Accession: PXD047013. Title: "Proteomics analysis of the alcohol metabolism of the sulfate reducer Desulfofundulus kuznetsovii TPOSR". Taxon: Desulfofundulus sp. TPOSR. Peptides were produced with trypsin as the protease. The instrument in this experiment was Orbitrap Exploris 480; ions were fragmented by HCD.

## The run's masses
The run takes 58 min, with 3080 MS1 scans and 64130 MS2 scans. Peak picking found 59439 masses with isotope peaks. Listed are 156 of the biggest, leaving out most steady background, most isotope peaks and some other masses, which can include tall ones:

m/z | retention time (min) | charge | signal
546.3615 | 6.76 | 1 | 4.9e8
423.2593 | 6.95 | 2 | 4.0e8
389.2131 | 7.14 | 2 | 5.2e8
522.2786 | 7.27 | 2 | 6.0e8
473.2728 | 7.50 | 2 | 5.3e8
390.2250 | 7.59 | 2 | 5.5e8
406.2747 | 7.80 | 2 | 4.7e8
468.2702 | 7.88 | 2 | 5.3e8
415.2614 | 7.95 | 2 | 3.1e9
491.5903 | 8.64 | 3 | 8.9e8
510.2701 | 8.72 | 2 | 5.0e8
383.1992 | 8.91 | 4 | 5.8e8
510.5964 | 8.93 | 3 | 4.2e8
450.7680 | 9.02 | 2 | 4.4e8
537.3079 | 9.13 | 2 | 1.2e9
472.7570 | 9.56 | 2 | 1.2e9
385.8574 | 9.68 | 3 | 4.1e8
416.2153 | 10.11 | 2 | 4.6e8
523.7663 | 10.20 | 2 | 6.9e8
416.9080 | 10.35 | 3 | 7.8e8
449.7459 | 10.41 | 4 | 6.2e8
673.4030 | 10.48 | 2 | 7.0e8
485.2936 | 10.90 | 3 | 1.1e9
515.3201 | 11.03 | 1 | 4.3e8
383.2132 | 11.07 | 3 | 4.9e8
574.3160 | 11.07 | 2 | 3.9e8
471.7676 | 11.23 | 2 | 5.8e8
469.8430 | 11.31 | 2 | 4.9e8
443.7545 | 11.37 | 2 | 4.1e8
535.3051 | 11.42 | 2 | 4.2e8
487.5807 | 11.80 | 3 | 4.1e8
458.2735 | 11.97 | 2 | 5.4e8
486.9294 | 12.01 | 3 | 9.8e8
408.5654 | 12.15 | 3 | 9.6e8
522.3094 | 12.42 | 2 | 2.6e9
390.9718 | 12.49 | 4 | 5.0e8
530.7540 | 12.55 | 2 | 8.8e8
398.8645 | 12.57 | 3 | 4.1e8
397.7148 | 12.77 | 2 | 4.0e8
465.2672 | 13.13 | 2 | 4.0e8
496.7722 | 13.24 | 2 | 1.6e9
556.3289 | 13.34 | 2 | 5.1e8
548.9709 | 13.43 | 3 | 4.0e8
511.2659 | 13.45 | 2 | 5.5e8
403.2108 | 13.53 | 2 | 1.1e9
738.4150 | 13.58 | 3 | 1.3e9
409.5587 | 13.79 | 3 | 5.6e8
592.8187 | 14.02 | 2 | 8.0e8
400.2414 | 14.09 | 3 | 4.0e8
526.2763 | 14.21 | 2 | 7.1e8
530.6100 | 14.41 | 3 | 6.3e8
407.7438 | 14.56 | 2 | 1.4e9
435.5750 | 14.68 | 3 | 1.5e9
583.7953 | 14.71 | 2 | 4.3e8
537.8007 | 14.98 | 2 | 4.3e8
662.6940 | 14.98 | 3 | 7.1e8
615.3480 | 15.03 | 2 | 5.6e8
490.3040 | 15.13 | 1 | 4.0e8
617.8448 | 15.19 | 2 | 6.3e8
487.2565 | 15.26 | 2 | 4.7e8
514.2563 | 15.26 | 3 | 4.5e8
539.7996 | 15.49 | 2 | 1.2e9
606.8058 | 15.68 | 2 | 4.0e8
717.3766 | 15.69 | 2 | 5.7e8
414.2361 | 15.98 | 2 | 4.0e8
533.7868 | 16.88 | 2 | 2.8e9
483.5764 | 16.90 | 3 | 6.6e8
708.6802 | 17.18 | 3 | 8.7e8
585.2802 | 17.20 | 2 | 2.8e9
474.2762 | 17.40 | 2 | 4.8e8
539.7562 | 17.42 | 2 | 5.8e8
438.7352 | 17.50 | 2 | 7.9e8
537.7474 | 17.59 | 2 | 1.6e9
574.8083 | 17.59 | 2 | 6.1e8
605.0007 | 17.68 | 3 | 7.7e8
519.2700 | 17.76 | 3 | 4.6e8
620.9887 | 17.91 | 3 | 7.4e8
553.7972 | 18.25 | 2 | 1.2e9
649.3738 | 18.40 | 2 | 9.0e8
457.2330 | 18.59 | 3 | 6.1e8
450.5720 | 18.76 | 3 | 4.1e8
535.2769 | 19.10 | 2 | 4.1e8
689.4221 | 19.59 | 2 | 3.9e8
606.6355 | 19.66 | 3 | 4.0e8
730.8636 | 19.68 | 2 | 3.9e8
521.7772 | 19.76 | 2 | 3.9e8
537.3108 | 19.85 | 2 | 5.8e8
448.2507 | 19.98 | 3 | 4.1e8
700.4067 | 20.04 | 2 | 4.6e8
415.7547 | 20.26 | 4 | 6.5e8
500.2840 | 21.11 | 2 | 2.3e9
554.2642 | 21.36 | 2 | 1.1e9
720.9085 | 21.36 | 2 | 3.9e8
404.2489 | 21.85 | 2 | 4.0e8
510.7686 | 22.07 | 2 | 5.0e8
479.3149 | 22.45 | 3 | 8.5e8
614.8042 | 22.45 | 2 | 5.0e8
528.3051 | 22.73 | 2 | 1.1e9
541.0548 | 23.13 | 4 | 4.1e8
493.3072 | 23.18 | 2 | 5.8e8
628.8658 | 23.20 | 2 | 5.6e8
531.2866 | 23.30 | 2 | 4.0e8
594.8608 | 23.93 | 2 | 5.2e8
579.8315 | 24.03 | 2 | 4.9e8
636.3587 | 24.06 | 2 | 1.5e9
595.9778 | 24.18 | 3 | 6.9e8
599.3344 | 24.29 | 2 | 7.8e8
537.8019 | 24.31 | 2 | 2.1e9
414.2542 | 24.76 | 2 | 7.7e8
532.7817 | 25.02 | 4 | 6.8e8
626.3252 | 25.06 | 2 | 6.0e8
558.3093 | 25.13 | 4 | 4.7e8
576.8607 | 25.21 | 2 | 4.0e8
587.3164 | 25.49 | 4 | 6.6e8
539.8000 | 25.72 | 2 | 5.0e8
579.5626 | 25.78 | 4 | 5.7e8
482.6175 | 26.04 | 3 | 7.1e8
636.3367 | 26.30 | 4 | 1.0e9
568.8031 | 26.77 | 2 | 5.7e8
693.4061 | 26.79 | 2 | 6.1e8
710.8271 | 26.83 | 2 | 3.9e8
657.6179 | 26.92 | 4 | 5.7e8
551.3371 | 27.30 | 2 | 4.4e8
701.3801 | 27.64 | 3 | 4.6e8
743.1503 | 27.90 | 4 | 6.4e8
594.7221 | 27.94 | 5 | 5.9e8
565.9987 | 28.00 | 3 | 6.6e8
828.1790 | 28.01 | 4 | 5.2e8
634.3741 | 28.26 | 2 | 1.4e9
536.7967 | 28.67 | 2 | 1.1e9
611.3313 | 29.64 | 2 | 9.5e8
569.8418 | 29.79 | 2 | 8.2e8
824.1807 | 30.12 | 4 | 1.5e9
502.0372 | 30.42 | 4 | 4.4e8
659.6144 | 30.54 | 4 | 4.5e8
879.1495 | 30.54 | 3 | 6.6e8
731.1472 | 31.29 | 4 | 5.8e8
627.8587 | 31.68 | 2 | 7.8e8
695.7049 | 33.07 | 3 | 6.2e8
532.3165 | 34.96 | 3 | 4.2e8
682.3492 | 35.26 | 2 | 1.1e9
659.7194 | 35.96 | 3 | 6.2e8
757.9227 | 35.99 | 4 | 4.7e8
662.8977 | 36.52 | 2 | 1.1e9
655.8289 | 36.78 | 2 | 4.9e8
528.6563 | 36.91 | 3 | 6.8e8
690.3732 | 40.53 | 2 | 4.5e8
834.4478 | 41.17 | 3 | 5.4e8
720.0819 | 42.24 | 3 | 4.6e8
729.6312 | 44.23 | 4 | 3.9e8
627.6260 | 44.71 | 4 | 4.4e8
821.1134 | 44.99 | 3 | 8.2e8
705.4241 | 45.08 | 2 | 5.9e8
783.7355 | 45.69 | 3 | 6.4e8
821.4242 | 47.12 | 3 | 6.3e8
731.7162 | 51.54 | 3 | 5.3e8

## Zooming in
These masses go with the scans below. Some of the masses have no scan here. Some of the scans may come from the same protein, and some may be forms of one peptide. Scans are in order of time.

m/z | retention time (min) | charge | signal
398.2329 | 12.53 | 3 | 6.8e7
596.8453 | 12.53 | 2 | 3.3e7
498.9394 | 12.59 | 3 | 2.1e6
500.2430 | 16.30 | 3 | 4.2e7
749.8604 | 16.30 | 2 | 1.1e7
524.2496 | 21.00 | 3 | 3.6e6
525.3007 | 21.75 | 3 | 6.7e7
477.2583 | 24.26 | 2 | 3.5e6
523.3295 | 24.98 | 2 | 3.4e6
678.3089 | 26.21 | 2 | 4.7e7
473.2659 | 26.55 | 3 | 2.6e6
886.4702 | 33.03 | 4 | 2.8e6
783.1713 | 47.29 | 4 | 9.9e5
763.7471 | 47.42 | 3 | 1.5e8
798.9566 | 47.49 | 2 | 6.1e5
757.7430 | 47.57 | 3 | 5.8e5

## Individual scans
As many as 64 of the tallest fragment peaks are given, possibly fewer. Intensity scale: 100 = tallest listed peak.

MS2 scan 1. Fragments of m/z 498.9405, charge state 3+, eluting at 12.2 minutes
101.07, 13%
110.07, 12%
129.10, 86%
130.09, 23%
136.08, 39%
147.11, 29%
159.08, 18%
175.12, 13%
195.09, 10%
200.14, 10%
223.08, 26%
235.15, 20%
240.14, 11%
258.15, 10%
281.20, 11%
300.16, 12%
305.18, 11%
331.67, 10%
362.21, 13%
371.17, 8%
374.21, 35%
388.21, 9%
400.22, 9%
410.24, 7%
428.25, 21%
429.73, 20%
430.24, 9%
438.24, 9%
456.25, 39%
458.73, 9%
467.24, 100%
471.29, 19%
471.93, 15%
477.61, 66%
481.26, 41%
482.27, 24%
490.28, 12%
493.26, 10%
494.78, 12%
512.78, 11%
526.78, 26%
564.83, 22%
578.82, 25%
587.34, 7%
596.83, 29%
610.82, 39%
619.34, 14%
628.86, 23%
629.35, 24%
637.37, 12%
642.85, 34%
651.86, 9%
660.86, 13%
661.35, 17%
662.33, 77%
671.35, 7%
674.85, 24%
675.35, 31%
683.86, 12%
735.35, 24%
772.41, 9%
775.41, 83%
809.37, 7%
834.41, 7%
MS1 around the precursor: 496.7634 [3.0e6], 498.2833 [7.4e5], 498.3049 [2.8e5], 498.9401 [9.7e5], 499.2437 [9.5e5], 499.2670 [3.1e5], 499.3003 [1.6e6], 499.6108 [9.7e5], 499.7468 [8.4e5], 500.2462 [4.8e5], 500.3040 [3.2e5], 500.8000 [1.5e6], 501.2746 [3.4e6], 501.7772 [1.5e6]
Proposed peptides:
1) GM[Oxidation]PRPRPPFPAQK - 50%
Matched peaks: 129.10 y_1-H2O, 477.61 parent-CH4SO+++, 610.82 b_11++, 675.35 b_12++ iso1, 147.11 y_1, 526.78 b_9++, 674.85 b_12++, 130.09 y_1-NH3, 101.07 immonium Q, 637.37 y_11-NH3++, 258.15 y_2-NH3, 493.26 parent-NH3+++

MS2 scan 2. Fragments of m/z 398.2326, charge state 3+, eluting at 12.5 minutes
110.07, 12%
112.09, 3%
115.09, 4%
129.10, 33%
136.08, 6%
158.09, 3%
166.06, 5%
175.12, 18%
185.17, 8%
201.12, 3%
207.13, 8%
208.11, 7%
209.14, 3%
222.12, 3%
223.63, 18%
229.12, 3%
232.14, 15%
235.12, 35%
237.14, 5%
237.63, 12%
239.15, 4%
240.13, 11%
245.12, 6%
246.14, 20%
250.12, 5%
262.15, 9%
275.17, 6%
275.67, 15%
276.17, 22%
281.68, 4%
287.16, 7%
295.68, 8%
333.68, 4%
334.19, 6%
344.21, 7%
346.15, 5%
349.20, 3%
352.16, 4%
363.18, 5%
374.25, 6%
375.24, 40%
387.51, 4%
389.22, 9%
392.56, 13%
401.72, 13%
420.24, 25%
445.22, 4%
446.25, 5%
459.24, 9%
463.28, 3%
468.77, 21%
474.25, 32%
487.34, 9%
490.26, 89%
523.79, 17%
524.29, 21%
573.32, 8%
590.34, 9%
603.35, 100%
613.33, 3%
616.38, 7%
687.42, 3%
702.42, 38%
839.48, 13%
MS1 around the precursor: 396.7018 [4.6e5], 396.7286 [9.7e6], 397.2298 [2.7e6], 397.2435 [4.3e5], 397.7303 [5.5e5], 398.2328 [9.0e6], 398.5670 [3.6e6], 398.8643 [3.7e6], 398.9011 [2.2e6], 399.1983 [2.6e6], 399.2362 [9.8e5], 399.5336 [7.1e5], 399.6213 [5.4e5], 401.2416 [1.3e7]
Proposed peptides:
1) KQPHVIDISR - 99%
Matched peaks: 603.35 y_5, 490.26 y_4, 375.24 y_3, 702.42 y_6, 235.12 internal-PH, 474.25 b_4-NH3, 420.24 y_7++, 468.77 y_8++, 524.29 y_9-NH3++, 246.14 b_4++, 175.12 y_1, 523.79 y_9-H2O++, 392.56 parent-NH3+++, 839.48 y_7, 110.07 immonium H, 237.63 b_4-NH3++, 240.13 b_2-NH3, 262.15 y_2, 590.34 b_5, 207.13 internal-PH-CO, 573.32 b_5-NH3, 295.68 b_5++, 287.16 b_5-NH3++, 334.19 internal-PHV, 245.12 y_2-NH3, 363.18 internal-QPH, 237.14 b_4-H2O++, 239.15 b_2-H2O, 201.12 internal-IS, 229.12 internal-ID, 158.09 y_1-NH3, 112.09 immonium R-NH3

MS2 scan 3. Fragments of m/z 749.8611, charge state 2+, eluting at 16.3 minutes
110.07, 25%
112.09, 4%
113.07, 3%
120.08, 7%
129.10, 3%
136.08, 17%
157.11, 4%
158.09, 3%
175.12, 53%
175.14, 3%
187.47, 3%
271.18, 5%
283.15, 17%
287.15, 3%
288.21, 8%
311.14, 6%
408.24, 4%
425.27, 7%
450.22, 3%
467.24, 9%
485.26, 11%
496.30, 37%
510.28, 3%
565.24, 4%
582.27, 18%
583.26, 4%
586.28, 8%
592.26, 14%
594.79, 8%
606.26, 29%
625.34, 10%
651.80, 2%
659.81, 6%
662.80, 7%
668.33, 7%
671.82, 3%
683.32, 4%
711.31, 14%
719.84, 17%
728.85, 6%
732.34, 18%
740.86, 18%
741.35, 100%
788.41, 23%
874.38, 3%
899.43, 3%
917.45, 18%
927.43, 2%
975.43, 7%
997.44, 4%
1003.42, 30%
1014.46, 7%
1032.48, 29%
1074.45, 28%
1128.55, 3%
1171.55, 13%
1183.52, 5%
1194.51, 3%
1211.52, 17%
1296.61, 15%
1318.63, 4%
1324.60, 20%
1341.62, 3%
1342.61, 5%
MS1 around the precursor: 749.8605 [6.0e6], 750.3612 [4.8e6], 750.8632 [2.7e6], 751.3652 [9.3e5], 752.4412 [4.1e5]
Proposed peptides:
1) YFRDEYEAHIR - 99%
Matched peaks: 741.35 parent-NH3++, 175.12 y_1, 496.30 y_4, 1003.42 b_7, 1032.48 y_8, 606.26 b_9++, 1074.45 b_8, 110.07 immonium H, 788.41 y_6, 1324.60 b_10, 582.27 b_4, 917.45 y_7, 740.86 parent-H2O++, 136.08 immonium Y, 1211.52 b_9, 283.15 a_2, 1296.61 a_10, 711.31 b_5, 1171.55 y_9-NH3, 625.34 y_5, 467.24 b_3, 586.28 y_9-NH3++, 594.79 y_9++, 288.21 y_2, 668.33 y_10++, 120.08 immonium F, 425.27 y_3, 975.43 a_7, 662.80 b_10++, 1014.46 y_8-H2O, 659.81 y_10-NH3++, 311.14 b_2, 1183.52 a_9, 271.18 y_2-NH3, 683.32 a_5, 112.09 immonium R-NH3, 408.24 y_3-NH3, 1318.63 y_10-NH3, 157.11 y_1-H2O, 565.24 b_4-NH3, 1194.51 b_9-NH3, 899.43 y_7-H2O, 450.22 b_3-NH3, 874.38 b_6, 158.09 y_1-NH3

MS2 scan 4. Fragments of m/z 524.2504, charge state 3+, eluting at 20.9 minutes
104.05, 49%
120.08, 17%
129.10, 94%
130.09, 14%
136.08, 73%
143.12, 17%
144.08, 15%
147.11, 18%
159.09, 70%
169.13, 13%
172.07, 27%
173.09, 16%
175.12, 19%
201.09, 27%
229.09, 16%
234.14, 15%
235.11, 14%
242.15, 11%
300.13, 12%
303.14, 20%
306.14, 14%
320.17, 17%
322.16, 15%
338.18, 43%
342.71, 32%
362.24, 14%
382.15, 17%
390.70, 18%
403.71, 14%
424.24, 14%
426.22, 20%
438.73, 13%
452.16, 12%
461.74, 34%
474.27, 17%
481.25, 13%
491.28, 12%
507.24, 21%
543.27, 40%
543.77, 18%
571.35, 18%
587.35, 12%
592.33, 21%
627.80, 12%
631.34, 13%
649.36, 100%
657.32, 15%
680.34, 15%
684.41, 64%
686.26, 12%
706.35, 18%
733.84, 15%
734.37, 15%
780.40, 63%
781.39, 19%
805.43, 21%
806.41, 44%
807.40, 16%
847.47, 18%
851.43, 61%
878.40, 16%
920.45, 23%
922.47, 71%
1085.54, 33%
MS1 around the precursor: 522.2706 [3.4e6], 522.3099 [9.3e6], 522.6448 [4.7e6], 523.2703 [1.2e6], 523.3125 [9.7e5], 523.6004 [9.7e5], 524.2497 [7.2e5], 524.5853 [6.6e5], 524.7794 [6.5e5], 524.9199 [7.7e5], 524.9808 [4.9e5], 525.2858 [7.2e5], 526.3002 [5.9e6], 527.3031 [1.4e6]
Proposed peptides:
1) NGGAWYAAMGTEKSK - 99%
Matched peaks: 649.36 y_6, 129.10 y_1-H2O, 136.08 immonium Y, 922.47 y_9, 159.09 immonium W, 780.40 y_7, 851.43 y_8, 104.05 immonium M, 543.27 y_10++, 461.74 y_9++, 1085.54 y_10, 172.07 b_2, 592.33 y_5, 426.22 y_8++, 147.11 y_1, 390.70 y_7++, 229.09 b_3, 234.14 y_2, 144.08 a_2, 130.09 y_1-NH3, 306.14 internal-YAA, 362.24 y_3, 235.11 internal-YA, 631.34 y_6-H2O, 491.28 y_4, 627.80 y_11-NH3++, 300.13 b_4

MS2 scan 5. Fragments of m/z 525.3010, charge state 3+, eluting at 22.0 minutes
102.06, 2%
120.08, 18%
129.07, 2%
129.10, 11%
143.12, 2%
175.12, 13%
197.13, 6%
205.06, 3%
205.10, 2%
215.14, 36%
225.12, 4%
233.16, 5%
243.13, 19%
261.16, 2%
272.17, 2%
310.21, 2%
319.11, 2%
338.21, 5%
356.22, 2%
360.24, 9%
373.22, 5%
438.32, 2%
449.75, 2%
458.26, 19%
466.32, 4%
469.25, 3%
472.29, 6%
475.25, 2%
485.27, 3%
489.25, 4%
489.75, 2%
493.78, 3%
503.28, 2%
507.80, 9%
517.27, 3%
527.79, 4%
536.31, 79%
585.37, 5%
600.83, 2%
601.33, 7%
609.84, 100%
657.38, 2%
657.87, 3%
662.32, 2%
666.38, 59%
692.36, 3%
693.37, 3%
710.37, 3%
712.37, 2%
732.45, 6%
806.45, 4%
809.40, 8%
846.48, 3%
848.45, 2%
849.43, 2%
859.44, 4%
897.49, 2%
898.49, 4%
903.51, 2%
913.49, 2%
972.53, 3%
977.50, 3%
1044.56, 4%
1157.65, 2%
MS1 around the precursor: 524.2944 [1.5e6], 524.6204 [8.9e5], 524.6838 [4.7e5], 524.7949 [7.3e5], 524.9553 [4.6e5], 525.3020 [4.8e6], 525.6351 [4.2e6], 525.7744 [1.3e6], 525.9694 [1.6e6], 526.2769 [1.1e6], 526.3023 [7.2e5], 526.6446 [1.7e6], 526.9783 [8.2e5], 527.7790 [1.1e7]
Proposed peptides:
1) EIIFGVGGGIRDGKK[Formyl] - 20%
2) EIIFGVGGGIRDGK[Formyl]K - 20%
Localization is not certain.
Matched peaks (top candidate): 609.84 y_12++, 536.31 y_11++, 666.38 y_13++, 215.14 a_2, 243.13 b_2, 458.26 y_9++, 120.08 immonium F, 507.80 y_10++, 601.33 y_12-NH3++, 338.21 b_3-H2O, 527.79 y_11-NH3++, 225.12 b_2-H2O, 898.49 y_9-NH3, 657.87 y_13-NH3++, 485.27 b_4-H2O, 356.22 b_3, 600.83 y_12-H2O++, 102.06 a_1, 449.75 y_9-NH3++, 897.49 y_9-H2O, 475.25 y_4, 503.28 b_4, 657.38 y_13-H2O++, 205.10 internal-FG

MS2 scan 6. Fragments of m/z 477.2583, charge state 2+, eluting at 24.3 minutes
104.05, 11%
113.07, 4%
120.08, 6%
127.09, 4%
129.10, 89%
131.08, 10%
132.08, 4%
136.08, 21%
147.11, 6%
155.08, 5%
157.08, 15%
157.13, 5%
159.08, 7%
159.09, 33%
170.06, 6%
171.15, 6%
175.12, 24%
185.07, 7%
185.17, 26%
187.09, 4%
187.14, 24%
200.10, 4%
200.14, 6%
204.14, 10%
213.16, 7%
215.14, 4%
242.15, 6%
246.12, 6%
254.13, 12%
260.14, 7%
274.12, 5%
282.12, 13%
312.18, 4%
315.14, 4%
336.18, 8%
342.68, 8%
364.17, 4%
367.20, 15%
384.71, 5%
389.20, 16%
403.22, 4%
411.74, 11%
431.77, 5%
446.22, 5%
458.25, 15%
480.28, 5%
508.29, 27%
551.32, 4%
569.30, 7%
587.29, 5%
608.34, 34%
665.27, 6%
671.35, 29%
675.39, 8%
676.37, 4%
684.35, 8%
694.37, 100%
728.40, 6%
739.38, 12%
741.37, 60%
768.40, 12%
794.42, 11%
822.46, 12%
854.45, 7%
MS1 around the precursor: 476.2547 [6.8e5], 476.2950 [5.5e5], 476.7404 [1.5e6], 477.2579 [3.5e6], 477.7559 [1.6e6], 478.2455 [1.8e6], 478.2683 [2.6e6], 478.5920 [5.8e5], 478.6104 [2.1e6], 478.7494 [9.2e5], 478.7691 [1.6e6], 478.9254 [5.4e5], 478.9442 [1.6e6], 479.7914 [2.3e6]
Proposed peptides:
1) MKWSFVR - 90%
Matched peaks: 694.37 y_5, 159.09 immonium W, 508.29 y_4, 175.12 y_1, 822.46 y_6, 104.05 immonium M, 411.74 y_6++, 260.14 b_2, 120.08 immonium F, 446.22 b_3, 403.22 y_6-NH3++

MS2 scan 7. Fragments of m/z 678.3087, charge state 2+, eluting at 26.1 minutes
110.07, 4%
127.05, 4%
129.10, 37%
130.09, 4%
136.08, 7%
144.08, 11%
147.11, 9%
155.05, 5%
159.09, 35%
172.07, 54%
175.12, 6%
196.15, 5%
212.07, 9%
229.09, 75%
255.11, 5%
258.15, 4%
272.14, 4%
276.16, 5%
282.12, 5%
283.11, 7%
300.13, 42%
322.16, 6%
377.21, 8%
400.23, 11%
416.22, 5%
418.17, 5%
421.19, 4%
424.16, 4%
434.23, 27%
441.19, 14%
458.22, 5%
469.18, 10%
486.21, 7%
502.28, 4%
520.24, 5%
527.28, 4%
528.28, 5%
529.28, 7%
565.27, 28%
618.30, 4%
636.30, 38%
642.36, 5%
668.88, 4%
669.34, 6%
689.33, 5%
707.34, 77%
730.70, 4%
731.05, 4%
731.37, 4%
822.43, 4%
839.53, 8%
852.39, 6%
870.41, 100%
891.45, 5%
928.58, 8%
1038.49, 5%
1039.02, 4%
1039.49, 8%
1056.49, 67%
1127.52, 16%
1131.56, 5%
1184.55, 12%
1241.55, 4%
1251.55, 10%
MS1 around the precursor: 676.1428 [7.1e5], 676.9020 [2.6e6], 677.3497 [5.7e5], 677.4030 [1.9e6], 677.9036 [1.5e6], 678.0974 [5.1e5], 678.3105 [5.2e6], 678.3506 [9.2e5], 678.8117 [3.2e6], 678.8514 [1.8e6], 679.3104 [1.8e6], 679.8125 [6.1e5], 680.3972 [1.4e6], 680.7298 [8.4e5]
Against scan 4, this peptide measures about 215.13 Da lighter. Shared peaks include that scan's b_2, b_3, b_4 and y_1. Moved by the same mass: scan 4's y_4 to 276.16 (y_2 here), y_5 to 377.21 (y_3 here), y_6 to 434.23 (y_4 here), y_7 to 565.27 (y_5 here), y_8 to 636.30 (y_6 here).
Proposed peptides:
1) NGGAWYAAMGTEK - 99%
Matched peaks: 870.41 y_8, 707.34 y_7, 229.09 b_3, 1056.49 y_9, 172.07 b_2, 300.13 b_4, 636.30 y_6, 129.10 y_1-H2O, 159.09 immonium W, 565.27 y_5, 434.23 y_4, 1127.52 y_10, 1184.55 y_11, 144.08 a_2, 469.18 b_5-NH3, 212.07 b_3-NH3, 147.11 y_1, 377.21 y_3, 283.11 b_4-NH3, 486.21 b_5, 136.08 immonium Y, 276.16 y_2, 458.22 a_5, 155.05 b_2-NH3, 416.22 y_4-H2O, 689.33 y_7-H2O, 282.12 b_4-H2O, 272.14 a_4, 421.19 internal-AWY, 130.09 y_1-NH3, 258.15 y_2-H2O, 618.30 y_6-H2O

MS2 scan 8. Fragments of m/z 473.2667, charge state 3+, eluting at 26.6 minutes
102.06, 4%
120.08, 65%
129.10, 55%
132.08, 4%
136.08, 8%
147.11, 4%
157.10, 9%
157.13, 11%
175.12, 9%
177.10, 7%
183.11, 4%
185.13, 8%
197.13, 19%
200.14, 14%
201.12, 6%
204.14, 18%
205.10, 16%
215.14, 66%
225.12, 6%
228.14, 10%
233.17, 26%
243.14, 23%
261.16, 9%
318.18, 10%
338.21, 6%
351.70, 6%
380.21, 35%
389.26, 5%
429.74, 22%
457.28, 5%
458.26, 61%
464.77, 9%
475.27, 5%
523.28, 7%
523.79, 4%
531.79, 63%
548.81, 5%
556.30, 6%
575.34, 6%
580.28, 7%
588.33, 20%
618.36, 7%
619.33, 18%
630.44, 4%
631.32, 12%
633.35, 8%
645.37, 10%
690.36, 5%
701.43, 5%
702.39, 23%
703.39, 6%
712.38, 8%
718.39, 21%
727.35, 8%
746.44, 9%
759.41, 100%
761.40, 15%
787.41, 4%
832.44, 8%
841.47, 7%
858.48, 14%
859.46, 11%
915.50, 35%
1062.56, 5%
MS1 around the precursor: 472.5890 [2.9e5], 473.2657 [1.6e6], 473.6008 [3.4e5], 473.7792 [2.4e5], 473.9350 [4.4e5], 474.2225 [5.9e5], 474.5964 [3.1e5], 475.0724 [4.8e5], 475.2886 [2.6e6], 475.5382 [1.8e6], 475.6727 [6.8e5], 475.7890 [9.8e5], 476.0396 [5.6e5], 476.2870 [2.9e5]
Proposed peptides:
1) EIIFGVGGGIRDGK - 99%
Matched peaks: 759.41 y_8, 215.14 a_2, 120.08 immonium F, 531.79 y_11++, 458.26 y_10++, 129.10 y_1-H2O, 380.21 y_8++, 915.50 y_10, 233.17 internal-IF-CO, 243.14 b_2, 702.39 y_7, 429.74 y_9++, 588.33 y_12++, 204.14 y_2, 205.10 internal-FG, 858.48 y_9, 228.14 internal-GGI, 645.37 y_6, 318.18 internal-IFG, 261.16 internal-IF, 157.10 internal-GV, 177.10 internal-FG-CO, 523.28 y_11-NH3++, 351.70 y_7++, 225.12 b_2-H2O, 338.21 b_3-H2O, 475.27 y_4, 147.11 y_1, 102.06 a_1

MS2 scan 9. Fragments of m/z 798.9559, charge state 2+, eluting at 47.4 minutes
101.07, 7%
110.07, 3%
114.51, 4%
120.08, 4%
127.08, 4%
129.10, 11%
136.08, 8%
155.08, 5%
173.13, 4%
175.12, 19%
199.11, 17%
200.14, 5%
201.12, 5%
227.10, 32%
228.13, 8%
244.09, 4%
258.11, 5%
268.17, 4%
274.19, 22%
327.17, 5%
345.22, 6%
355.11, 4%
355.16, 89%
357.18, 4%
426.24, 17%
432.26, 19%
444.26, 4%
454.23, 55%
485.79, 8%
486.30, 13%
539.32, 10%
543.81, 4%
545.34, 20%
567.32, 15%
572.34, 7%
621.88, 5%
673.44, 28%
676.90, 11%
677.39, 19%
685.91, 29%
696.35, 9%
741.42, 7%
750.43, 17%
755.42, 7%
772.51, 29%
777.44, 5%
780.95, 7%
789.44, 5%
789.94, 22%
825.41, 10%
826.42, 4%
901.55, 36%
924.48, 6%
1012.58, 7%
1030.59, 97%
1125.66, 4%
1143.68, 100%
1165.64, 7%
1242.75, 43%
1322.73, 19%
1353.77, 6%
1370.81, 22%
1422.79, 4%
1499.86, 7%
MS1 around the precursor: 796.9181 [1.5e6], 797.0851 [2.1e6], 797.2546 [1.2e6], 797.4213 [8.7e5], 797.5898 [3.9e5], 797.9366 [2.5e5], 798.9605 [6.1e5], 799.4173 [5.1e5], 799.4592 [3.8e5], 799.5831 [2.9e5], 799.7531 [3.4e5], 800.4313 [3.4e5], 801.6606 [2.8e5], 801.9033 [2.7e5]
Proposed peptides:
1) PEQVIEEVKISGLR - 99%
Matched peaks: 1143.68 y_10, 1030.59 y_9, 355.16 b_3, 454.23 b_4, 1242.75 y_11, 901.55 y_8, 227.10 b_2, 772.51 y_7, 685.91 y_12++, 673.44 y_6, 789.94 parent-H2O++, 1370.81 y_12, 545.34 y_5, 432.26 y_4, 175.12 y_1, 677.39 y_12-NH3++, 426.24 a_4, 750.43 y_13++, 199.11 a_2, 567.32 b_5, 676.90 y_12-H2O++, 539.32 a_5, 825.41 b_7, 696.35 b_6, 228.13 internal-QV, 101.07 immonium Q, 1165.64 b_10, 741.42 y_13-H2O++, 572.34 y_10++, 1012.58 y_9-H2O, 1499.86 y_13, 345.22 y_3, 1353.77 y_12-NH3, 924.48 b_8, 200.14 internal-QV-CO, 621.88 y_11++, 258.11 internal-EQ, 327.17 a_3, 201.12 internal-IS, 173.13 internal-IS-CO, 357.18 internal-EQV, 1125.66 y_10-H2O, 1422.79 b_13

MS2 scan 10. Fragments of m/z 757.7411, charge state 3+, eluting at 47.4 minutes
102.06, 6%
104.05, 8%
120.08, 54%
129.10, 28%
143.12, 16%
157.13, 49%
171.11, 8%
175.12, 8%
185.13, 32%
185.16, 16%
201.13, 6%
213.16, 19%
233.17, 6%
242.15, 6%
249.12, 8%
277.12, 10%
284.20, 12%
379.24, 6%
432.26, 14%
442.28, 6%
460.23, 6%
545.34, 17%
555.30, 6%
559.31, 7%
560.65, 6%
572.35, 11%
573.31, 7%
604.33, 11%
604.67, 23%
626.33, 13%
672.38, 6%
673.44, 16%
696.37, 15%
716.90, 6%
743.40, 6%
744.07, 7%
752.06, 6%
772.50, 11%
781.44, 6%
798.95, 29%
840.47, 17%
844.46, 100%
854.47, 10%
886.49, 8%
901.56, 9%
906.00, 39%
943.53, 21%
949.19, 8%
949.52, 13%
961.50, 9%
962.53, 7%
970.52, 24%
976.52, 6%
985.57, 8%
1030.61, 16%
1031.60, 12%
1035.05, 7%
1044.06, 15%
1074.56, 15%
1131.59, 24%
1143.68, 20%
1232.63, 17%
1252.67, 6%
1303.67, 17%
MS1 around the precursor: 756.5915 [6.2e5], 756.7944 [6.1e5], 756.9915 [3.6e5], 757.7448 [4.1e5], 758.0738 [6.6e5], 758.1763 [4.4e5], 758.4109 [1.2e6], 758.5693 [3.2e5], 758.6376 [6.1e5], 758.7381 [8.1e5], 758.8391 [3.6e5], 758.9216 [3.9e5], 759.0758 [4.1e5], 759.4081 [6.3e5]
Against scan 9, this peptide measures about 674.30 Da heavier. The peaks in common include that scan's y_4, y_5, y_6, y_7, y_8, y_9, y_10 and y_10++.
Proposed peptides:
1) ALFEMT[Dehydrated]PEQVIEEVKISGLR - 90%
Matched peaks: 120.08 immonium F, 157.13 a_2, 906.00 y_16++, 185.13 b_2, 798.95 y_14++, 970.52 y_17++, 1143.68 y_10, 213.16 internal-VI, 840.47 y_15++, 545.34 y_5, 1030.61 y_9, 185.16 internal-VI-CO, 143.12 internal-GL-CO, 673.44 y_6, 1044.06 y_18++, 696.37 internal-PEQVIE, 432.26 y_4, 772.50 y_7, 572.35 y_10++, 277.12 internal-FE, 901.56 y_8, 961.50 y_17-H2O++, 175.12 y_1, 171.11 internal-GL, 104.05 immonium M, 249.12 internal-FE-CO, 1035.05 y_18-H2O++, 442.28 y_8-H2O++, 201.13 internal-IS, 752.06 parent-NH3+++, 102.06 immonium E

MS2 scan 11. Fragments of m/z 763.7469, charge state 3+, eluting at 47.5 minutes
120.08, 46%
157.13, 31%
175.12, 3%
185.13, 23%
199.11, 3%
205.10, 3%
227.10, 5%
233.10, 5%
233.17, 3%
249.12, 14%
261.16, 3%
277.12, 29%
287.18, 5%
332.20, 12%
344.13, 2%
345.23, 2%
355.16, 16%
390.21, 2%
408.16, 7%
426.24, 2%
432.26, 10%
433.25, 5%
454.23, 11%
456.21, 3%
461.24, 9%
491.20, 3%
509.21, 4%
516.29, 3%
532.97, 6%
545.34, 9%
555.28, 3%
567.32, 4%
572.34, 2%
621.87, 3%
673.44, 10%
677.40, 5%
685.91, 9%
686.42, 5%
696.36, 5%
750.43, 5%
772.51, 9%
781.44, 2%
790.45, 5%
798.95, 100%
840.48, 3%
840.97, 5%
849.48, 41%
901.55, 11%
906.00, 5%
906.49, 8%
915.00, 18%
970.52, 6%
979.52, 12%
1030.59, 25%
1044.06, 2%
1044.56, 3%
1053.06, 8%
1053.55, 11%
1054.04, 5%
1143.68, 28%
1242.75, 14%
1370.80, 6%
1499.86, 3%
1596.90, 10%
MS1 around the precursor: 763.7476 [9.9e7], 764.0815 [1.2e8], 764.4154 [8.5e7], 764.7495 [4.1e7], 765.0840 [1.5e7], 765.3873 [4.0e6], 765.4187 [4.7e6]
Relative to scan 10, the neutral mass is about 18.02 Da heavier. The peaks in common include scan 10's y_5, y_6, y_7, y_8, y_9, y_10, y_10++ and y_14++. Moved by the same mass, divided by the ion's charge: that scan's y_15++ to 849.48, y_16++ to 915.00, y_17++ to 979.52, y_18++ to 1053.06.
Proposed peptides:
1) ALFEMTPEQVIEEVKISGLR - 99%
Matched peaks: 798.95 y_14++, 120.08 immonium F, 849.48 y_15++, 157.13 a_2, 277.12 internal-FE, 1143.68 y_10, 1030.59 y_9, 185.13 b_2, 915.00 y_16++, 355.16 internal-PEQ, 249.12 internal-FE-CO, 1242.75 y_11, 332.20 b_3, 979.52 y_17++, 1053.55 y_18++ iso1, 901.55 y_8, 454.23 internal-PEQV, 432.26 y_4, 673.44 y_6, 1596.90 y_14, 545.34 y_5, 685.91 y_12++, 461.24 b_4, 772.51 y_7, 1053.06 y_18++, 906.49 y_16-NH3++, 408.16 internal-FEM, 970.52 y_17-H2O++, 1370.80 y_12, 790.45 y_14-NH3++, 227.10 internal-PE, 233.10 internal-MT, 750.43 y_13++, 906.00 y_16-H2O++, 677.40 y_12-NH3++, 840.97 y_15-NH3++, 509.21 internal-FEMT, 567.32 internal-PEQVI, 175.12 y_1, 1044.56 y_18-H2O++ iso1, 199.11 internal-TP, 1499.86 y_13, 840.48 y_15-H2O++, 456.21 internal-TPEQ, 205.10 internal-MT-CO, 621.87 y_11++, 261.16 internal-LF, 233.17 internal-LF-CO, 390.21 internal-LFE, 1044.06 y_18-H2O++, 572.34 y_10++, 345.23 y_3

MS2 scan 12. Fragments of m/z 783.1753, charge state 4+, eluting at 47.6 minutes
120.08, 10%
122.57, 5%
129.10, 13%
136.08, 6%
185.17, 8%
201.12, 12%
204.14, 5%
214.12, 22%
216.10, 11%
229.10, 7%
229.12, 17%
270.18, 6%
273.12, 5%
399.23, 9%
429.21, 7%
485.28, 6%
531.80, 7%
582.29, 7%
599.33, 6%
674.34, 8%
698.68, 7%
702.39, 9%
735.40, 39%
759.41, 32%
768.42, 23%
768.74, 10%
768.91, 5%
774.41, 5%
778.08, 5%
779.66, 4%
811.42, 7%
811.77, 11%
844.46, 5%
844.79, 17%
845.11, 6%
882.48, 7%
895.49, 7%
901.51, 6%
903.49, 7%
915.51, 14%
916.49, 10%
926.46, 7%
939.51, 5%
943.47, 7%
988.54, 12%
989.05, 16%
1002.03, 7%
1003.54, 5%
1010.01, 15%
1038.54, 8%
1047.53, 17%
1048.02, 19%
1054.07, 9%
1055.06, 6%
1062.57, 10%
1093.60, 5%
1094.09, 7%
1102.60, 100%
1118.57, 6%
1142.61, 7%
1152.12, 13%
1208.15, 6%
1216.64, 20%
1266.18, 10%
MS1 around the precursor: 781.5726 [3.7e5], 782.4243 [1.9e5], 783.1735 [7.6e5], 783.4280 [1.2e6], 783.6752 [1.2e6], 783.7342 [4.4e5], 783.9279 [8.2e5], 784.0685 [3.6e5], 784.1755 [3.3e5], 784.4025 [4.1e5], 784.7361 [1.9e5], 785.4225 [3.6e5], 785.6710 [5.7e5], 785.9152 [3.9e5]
Compared with scan 8, this peptide measures about 1711.89 Da heavier. Shared peaks include that scan's y_2, y_7, y_8, y_10 and y_11++.
Proposed peptides:
1) VNNTGLVEVPMGITMREIIFGVGGGIRDGK - 90%
Matched peaks: 1102.60 y_21++, 735.40 y_21+++, 759.41 y_8, 768.42 y_22+++, 214.12 b_2, 1216.64 y_23++, 229.12 internal-VE, 915.51 y_10, 1152.12 y_22++, 129.10 y_1-H2O, 988.54 y_19++, 201.12 internal-VE-CO, 216.10 internal-NT, 120.08 immonium F, 1266.18 y_24++, 1062.57 y_11, 702.39 y_7, 399.23 internal-GLVE, 1054.07 y_20++, 903.49 y_17++, 582.29 b_6-NH3, 1094.09 y_21-NH3++, 429.21 b_4, 531.80 y_11++, 811.42 y_23+++, 229.10 internal-NN, 1208.15 y_23-NH3++, 270.18 internal-GLV, 273.12 internal-NTG, 844.46 y_24+++, 204.14 y_2, 1093.60 y_21-H2O++

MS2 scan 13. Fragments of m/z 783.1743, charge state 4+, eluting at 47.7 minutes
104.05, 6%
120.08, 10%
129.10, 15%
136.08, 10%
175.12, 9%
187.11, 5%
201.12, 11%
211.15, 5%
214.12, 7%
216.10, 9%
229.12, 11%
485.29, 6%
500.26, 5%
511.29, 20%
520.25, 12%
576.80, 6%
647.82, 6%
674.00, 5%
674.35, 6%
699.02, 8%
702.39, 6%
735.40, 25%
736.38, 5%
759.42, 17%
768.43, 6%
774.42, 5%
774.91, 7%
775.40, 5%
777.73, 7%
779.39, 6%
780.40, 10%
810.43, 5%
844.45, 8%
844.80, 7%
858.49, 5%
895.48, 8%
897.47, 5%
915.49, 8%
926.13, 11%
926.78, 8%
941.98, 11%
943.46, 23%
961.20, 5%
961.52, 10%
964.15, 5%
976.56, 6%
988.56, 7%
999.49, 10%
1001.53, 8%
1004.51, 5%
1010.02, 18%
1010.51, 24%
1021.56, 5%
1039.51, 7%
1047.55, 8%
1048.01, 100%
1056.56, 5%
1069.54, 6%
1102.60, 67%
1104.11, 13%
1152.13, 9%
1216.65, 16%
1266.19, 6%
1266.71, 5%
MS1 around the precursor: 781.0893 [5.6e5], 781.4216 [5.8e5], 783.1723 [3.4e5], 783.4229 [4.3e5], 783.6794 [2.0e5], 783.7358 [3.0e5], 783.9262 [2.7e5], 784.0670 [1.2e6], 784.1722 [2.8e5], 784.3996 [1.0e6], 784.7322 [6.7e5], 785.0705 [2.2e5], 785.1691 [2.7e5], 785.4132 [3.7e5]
Same precursor as scan 12 and at about the same time. The peaks in common include that scan's y_19++, y_21++, y_21+++, y_22++, y_22+++, y_23++, y_24++ and y_24+++.
Proposed peptides:
1) VNNTGLVEVPMGITMREIIFGVGGGIRDGK - 90%
Matched peaks: 1102.60 y_21++, 735.40 y_21+++, 759.42 y_8, 1216.65 y_23++, 129.10 y_1-H2O, 120.08 immonium F, 1152.13 y_22++, 915.49 y_10, 844.45 y_24+++, 214.12 b_2, 988.56 y_19++, 1266.19 y_24++, 702.39 y_7, 768.43 y_22+++, 104.05 immonium M, 187.11 y_2-NH3, 858.49 y_9

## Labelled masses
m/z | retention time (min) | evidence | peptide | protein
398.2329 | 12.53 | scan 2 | KQPHVIDISR | NADH-quinone oxidoreductase subunit F (A0A1M6LVU7)
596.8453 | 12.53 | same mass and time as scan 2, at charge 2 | KQPHVIDISR | NADH-quinone oxidoreductase subunit F (A0A1M6LVU7)
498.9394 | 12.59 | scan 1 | GM[Oxidation]PRPRPPFPAQK (uncertain) | NADH-quinone oxidoreductase subunit F (A0A1M6LVU7), if the peptide is right
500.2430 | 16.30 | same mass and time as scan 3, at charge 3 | YFRDEYEAHIR | NADH-quinone oxidoreductase subunit F (A0A1M6LVU7)
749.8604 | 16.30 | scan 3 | YFRDEYEAHIR | NADH-quinone oxidoreductase subunit F (A0A1M6LVU7)
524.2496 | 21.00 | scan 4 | NGGAWYAAMGTEKSK | NADH-quinone oxidoreductase subunit F (A0A1M6LVU7)
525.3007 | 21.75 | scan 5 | EIIFGVGGGIRDGKK[Formyl] (only a guess) | NADH-quinone oxidoreductase subunit F (A0A1M6LVU7), if the peptide is right
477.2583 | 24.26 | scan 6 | MKWSFVR | NADH-quinone oxidoreductase subunit F (A0A1M6LVU7)
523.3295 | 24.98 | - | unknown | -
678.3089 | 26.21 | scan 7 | NGGAWYAAMGTEK | NADH-quinone oxidoreductase subunit F (A0A1M6LVU7)
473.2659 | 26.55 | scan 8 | EIIFGVGGGIRDGK | NADH-quinone oxidoreductase subunit F (A0A1M6LVU7)
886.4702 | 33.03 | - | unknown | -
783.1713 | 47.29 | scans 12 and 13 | VNNTGLVEVPMGITMREIIFGVGGGIRDGK | NADH-quinone oxidoreductase subunit F (A0A1M6LVU7)
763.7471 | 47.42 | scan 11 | ALFEMTPEQVIEEVKISGLR | NADH-quinone oxidoreductase subunit F (A0A1M6LVU7)
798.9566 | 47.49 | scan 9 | PEQVIEEVKISGLR | NADH-quinone oxidoreductase subunit F (A0A1M6LVU7)
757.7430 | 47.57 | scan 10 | ALFEMT[Dehydrated]PEQVIEEVKISGLR | NADH-quinone oxidoreductase subunit F (A0A1M6LVU7)

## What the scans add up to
- Scans 2, 3, 4, 6, 7, 8, 9, 10, 11, 12 and 13: 9 peptides of NADH-quinone oxidoreductase subunit F (SAMN02745219_03254, A0A1M6LVU7, Desulfofundulus thermosubterraneus). These scans cover residues 199-218, 229-235, 388-402, 413-442, 570-580 and 622-631 of its 650 residues. Scans 1 and 5 may belong here too.